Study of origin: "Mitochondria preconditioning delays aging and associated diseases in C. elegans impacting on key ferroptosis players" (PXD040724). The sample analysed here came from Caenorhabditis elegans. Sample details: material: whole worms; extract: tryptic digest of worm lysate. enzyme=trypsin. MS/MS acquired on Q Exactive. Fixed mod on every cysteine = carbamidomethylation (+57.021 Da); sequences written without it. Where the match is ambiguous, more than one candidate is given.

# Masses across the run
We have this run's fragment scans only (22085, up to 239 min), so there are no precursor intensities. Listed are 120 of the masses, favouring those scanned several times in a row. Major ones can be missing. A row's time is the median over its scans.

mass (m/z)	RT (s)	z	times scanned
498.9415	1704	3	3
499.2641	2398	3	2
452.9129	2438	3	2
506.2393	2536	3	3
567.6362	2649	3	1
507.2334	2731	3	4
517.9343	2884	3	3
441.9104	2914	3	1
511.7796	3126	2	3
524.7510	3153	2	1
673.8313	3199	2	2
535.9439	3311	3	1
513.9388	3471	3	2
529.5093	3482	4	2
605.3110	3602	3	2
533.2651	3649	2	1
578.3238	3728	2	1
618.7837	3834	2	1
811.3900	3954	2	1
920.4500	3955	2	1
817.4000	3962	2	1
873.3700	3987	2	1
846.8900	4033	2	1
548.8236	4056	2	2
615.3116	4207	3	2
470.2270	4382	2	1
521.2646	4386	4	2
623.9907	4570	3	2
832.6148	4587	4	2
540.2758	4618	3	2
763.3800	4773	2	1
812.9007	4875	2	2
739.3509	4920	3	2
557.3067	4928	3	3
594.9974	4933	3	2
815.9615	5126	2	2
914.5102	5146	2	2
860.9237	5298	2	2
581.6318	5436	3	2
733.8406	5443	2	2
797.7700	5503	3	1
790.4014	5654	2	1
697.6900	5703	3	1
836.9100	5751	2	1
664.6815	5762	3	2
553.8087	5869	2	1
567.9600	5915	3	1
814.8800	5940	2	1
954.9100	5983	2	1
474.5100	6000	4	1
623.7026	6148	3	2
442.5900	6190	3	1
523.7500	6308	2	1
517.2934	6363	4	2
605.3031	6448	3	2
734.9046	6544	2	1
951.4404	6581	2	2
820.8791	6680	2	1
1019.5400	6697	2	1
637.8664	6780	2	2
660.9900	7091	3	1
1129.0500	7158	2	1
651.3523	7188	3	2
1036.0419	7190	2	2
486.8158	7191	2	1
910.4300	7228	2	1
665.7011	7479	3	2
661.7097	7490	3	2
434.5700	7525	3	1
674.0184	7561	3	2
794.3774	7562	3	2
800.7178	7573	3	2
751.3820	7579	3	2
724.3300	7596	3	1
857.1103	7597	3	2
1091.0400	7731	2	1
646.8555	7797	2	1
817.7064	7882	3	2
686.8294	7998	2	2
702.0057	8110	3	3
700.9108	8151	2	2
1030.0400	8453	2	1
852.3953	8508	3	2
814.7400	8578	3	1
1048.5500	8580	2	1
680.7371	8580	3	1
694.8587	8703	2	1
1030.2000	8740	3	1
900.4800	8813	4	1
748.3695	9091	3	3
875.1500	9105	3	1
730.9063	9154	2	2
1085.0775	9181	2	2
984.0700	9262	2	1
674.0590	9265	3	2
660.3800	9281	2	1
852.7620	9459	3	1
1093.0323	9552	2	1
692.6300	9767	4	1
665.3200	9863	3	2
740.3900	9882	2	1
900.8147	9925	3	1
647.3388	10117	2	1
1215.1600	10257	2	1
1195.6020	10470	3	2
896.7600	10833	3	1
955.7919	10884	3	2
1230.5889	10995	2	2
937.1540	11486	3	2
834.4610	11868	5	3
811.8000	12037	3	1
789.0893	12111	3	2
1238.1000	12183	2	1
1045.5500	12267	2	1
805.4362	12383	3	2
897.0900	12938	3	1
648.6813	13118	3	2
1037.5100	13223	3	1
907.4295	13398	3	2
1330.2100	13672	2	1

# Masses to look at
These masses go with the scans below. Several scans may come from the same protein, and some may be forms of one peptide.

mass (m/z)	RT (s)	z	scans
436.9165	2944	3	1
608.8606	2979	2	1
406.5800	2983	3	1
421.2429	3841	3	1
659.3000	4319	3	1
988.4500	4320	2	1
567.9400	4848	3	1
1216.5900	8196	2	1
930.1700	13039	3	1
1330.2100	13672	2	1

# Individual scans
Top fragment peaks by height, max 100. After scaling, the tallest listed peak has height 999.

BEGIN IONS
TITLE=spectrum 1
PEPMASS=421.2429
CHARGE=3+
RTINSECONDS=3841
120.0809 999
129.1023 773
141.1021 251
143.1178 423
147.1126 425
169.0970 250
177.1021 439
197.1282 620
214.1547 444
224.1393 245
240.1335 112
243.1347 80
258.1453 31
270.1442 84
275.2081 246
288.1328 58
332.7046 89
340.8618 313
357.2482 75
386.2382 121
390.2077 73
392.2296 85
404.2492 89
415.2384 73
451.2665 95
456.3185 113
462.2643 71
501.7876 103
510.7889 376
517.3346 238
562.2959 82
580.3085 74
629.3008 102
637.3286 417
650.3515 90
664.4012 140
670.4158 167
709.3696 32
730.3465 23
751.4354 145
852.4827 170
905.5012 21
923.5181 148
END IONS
Peptide call: QLPATSFLEKK
How sure: 99%
Other possibilities: n/a
Source protein: Proteasome subunit alpha type-6 (pas-1, O17586)
Peak assignments:
147.1126: y1
275.2081: y2
404.2492: y3
517.3346: y4
664.4012: y5
332.7046: y5(2+)
751.4354: y6
852.4827: y7
923.5181: y8
462.2643: y8(2+)
510.7889: y9(2+)
340.8618: y9(3+)
129.1023: y1-H2O
386.2382: y3-H2O
905.5012: y8-H2O
501.7876: y9-H2O(2+)
224.1393: b2-H2O
392.2296: b4-H2O
580.3085: b6-H2O
214.1547: a2
415.2384: precursor-H2O(3+)
141.1021: int PA-CO
169.0970: int PA
240.1335: int EK-H2O
243.1347: int LE
258.1453: int EK
270.1442: int PAT
120.0809: Imm-F

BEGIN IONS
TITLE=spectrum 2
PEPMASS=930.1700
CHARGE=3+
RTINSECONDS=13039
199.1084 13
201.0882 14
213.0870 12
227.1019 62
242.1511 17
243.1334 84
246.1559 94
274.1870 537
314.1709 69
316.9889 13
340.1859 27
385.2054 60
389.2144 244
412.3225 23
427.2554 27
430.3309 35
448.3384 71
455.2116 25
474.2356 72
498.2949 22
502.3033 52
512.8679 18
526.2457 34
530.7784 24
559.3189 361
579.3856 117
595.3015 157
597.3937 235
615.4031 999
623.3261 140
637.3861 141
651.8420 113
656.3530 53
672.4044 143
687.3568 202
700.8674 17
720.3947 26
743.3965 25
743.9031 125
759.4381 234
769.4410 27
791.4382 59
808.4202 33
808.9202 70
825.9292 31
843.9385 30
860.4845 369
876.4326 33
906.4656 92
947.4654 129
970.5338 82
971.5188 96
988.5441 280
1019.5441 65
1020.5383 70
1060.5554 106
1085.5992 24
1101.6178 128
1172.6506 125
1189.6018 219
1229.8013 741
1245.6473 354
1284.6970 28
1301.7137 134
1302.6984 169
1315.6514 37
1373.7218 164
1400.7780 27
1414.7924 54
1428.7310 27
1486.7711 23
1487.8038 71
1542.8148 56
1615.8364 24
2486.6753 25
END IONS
Peptide call: KSELTSTEAIELAIEALQTSLGIDVR selected as M+1
How sure: 99%
Other possibilities: n/a
Source protein: Proteasome subunit alpha type-6 (pas-1, O17586)
Peak assignments:
274.1870: y2
389.2144: y3
502.3033: y4
672.4044: y6
759.4381: y7
860.4845: y8
988.5441: y9
1101.6178: y10
1172.6506: y11
1301.7137: y12
1414.7924: y13
559.3189: b5
876.4326: b8
947.4654: b9
474.2356: b9(2+)
1060.5554: b10
530.7784: b10(2+)
1189.6018: b11
595.3015: b11(2+)
1302.6984: b12
651.8420: b12(2+)
1373.7218: b13
687.3568: b13(2+)
1486.7711: b14
743.9031: b14(2+)
1615.8364: b15
808.4202: b15(2+)
843.9385: b16(2+)
970.5338: y9-H2O
971.5188: y9-NH3
1284.6970: y12-NH3
791.4382: y15-NH3(2+)
199.1084: b2-NH3
201.0882: int EA
242.1511: int LQ
243.1334: int EL
314.1709: int EAI
385.2054: int AIEA
427.2554: int AIEL
808.9202: b15(2+) M+1

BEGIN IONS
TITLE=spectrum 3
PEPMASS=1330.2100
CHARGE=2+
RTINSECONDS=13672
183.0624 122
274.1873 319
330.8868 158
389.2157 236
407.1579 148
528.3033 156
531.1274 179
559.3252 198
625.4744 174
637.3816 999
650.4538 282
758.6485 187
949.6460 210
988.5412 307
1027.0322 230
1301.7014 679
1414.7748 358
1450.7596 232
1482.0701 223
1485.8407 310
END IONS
Peptide call: SELTSTEAIELAIEALQTSLGIDVR
How sure: 90%
Other possibilities: n/a
Source protein: Proteasome subunit alpha type-6 (pas-1, O17586)
Peak assignments:
274.1873: y2
389.2157: y3
559.3252: y5
988.5412: y9
1301.7014: y12
1414.7748: y13
1485.8407: y14

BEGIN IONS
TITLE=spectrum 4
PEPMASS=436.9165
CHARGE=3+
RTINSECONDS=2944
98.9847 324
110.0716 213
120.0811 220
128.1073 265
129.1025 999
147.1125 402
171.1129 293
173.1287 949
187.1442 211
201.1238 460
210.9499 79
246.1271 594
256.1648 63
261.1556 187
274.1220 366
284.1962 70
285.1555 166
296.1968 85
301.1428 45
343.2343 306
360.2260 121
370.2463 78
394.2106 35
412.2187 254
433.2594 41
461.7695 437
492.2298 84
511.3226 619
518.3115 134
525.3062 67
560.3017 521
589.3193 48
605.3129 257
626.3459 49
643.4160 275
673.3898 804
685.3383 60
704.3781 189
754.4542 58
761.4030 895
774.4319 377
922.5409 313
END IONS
Peptide call: ICLPAKDPAPVK
How sure: 99%
Other possibilities: n/a
Source protein: Eukaryotic translation initiation factor 4E-3 (ife-3, O61955)
Peak assignments:
147.1125: y1
343.2343: y3
511.3226: y5
256.1648: y5(2+)
626.3459: y6
754.4542: y7
922.5409: y9
461.7695: y9(2+)
518.3115: y10(2+)
274.1220: b2
129.1025: y1-H2O
589.3193: y11-H2O(2+)
246.1271: a2
412.2187: int PAKD
Probable co-eluting peptide: IGVLDETK, 2+, precursor 437.75. Ions: b2 171.1129, y4 492.2298, y5 605.3129, y6 704.3781, y7 761.4030

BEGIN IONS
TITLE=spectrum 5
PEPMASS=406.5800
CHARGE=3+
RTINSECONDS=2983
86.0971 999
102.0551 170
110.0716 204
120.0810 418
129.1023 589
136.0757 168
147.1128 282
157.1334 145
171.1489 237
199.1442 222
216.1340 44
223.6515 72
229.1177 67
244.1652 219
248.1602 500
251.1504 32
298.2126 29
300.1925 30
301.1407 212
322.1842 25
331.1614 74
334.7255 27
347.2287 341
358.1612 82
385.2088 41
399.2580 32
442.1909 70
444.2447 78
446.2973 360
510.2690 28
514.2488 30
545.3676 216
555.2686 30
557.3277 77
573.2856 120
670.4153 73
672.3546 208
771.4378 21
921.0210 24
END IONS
Peptide call: SKDLEVVVVTK selected as M+1
How sure: 99%
Other possibilities: n/a
Source protein: Proteasome subunit alpha type-6 (pas-1, O17586)
Peak assignments:
147.1128: y1
248.1602: y2
347.2287: y3
446.2973: y4
223.6515: y4(2+)
545.3676: y5
216.1340: b2
331.1614: b3
444.2447: b4
573.2856: b5
672.3546: b6
129.1023: y1-H2O
171.1489: int VV-CO
199.1442: int VV
229.1177: int DL
298.2126: int VVV
300.1925: int VVT
358.1612: int DLE
399.2580: int VVVT
86.0971: Imm-L/I
102.0551: Imm-E

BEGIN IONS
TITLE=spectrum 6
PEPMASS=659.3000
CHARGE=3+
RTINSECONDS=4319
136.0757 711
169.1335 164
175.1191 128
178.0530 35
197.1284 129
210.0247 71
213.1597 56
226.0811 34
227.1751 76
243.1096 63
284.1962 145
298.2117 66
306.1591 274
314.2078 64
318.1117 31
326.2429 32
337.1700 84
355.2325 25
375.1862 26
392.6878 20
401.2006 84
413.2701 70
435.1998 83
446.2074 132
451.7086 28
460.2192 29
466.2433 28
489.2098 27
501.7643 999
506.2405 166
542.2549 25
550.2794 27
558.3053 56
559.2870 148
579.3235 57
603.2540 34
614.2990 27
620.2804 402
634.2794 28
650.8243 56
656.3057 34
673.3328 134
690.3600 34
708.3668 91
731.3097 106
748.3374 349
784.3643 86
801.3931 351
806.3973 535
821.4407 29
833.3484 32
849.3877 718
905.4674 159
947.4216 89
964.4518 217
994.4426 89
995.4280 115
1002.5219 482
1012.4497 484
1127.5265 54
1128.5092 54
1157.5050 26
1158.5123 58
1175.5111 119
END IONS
Peptide call: KMADLNQYYTQNAEMR
How sure: 90%
Other possibilities: n/a
Source protein: Proteasome subunit alpha type-6 (pas-1, O17586)
Peak assignments:
175.1191: y1
306.1591: y2
435.1998: y3
506.2405: y4
620.2804: y5
748.3374: y6
849.3877: y7
1012.4497: y8
1175.5111: y9
446.2074: b4
559.2870: b5
673.3328: b6
337.1700: b6(2+)
801.3931: b7
401.2006: b7(2+)
964.4518: b8
1127.5265: b9
489.2098: y4-NH3
603.2540: y5-NH3
731.3097: y6-NH3
994.4426: y8-H2O
995.4280: y8-NH3
1157.5050: y9-H2O
542.2549: b5-NH3
656.3057: b6-NH3
784.3643: b7-NH3
392.6878: b7-NH3(2+)
947.4216: b8-NH3
243.1096: int NQ
318.1117: int MAD
136.0757: Imm-Y

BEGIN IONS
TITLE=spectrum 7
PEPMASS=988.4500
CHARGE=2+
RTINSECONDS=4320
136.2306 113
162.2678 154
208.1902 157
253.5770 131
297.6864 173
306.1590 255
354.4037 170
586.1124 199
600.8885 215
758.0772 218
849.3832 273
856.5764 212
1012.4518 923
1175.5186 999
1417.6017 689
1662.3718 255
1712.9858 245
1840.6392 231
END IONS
The same neutral mass as scan 6, in a different charge state and at about the same time. Shared peaks include scan 6's y2, y7, y8 and y9.
Peptide call: KMADLNQYYTQNAEMR
How sure: 90%
Other possibilities: n/a
Source protein: Proteasome subunit alpha type-6 (pas-1, O17586)
Peak assignments:
306.1590: y2
849.3832: y7
1012.4518: y8
1175.5186: y9
1417.6017: y11

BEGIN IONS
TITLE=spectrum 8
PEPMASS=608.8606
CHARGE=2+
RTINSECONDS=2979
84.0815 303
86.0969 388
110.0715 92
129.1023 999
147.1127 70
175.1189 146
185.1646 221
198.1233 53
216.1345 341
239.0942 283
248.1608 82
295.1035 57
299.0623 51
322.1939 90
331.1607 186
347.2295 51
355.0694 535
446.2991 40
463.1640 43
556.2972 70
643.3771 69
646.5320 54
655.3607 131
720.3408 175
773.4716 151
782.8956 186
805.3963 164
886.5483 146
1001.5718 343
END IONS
Peptide call: SKDLEVVVVTK
How sure: 99%
Other possibilities: n/a
Source protein: Proteasome subunit alpha type-6 (pas-1, O17586)
Peak assignments:
147.1127: y1
248.1608: y2
347.2295: y3
446.2991: y4
773.4716: y7
886.5483: y8
1001.5718: y9
216.1345: b2
331.1607: b3
129.1023: y1-H2O
198.1233: b2-H2O
84.0815: Imm-K-NH3
86.0969: Imm-L/I

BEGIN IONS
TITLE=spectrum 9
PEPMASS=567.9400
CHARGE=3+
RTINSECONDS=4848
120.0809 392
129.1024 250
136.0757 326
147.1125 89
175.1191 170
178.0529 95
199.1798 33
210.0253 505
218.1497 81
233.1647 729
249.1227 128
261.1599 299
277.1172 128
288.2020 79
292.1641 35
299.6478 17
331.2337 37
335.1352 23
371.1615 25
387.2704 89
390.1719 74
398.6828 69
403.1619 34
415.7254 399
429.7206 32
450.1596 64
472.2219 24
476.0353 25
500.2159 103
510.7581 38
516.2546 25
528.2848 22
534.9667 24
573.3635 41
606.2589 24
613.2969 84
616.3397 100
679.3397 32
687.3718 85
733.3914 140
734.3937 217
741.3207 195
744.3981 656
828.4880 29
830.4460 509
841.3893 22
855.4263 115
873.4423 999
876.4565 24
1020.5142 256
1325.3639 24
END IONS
Peptide call: YKNGYDMPCELLAK
How sure: 99%
Other possibilities: n/a
Source protein: Proteasome subunit alpha type-6 (pas-1, O17586)
Peak assignments:
147.1125: y1
218.1497: y2
331.2337: y3
573.3635: y5
733.3914: y6
830.4460: y7
415.7254: y7(2+)
292.1641: b2
741.3207: b6
371.1615: b6(2+)
129.1024: y1-H2O
335.1352: int NGY
403.1619: int CEL
450.1596: int NGYD
500.2159: int PCEL
613.2969: int PCELL
136.0757: Imm-Y
Probable co-eluting peptide: IFEGANDVLR, 2+, precursor 567.30. Ions: y1 175.1191, b2 261.1599, y2 288.2020, y3 387.2704, y5 616.3397, y7 744.3981, y8 873.4423, y9 1020.5142

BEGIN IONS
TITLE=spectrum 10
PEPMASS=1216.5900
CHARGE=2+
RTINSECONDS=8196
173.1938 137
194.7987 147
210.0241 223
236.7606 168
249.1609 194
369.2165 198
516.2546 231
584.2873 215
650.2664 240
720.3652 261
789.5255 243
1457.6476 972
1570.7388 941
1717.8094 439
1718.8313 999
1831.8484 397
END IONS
Peptide call: SLGCALLFISYDDEKGPEVYR
How sure: 60%
Other possibilities: n/a
Source protein: Proteasome subunit alpha type-6 (pas-1, O17586), if the peptide is right
Peak assignments:
720.3652: y6
1457.6476: y12
1570.7388: y13
1717.8094: y14
584.2873: b6-H2O

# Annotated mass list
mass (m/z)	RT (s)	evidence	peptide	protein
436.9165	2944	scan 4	ICLPAKDPAPVK	ife-3
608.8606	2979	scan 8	SKDLEVVVVTK	pas-1
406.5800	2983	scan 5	SKDLEVVVVTK selected as M+1	pas-1
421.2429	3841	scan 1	QLPATSFLEKK	pas-1
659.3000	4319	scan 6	KMADLNQYYTQNAEMR	pas-1
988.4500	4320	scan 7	KMADLNQYYTQNAEMR	pas-1
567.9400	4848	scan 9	YKNGYDMPCELLAK	pas-1
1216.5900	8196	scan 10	SLGCALLFISYDDEKGPEVYR (uncertain)	pas-1, if the peptide is right
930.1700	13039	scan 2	KSELTSTEAIELAIEALQTSLGIDVR selected as M+1	pas-1
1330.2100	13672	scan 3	SELTSTEAIELAIEALQTSLGIDVR	pas-1

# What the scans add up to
- Scans 1, 2, 3, 5, 6, 7, 8 and 9: 6 peptides of Proteasome subunit alpha type-6 (pas-1, O17586). These scans cover residues 103-132, 172-182 and 186-222 of its 246 residues. Scan 10 may belong here too.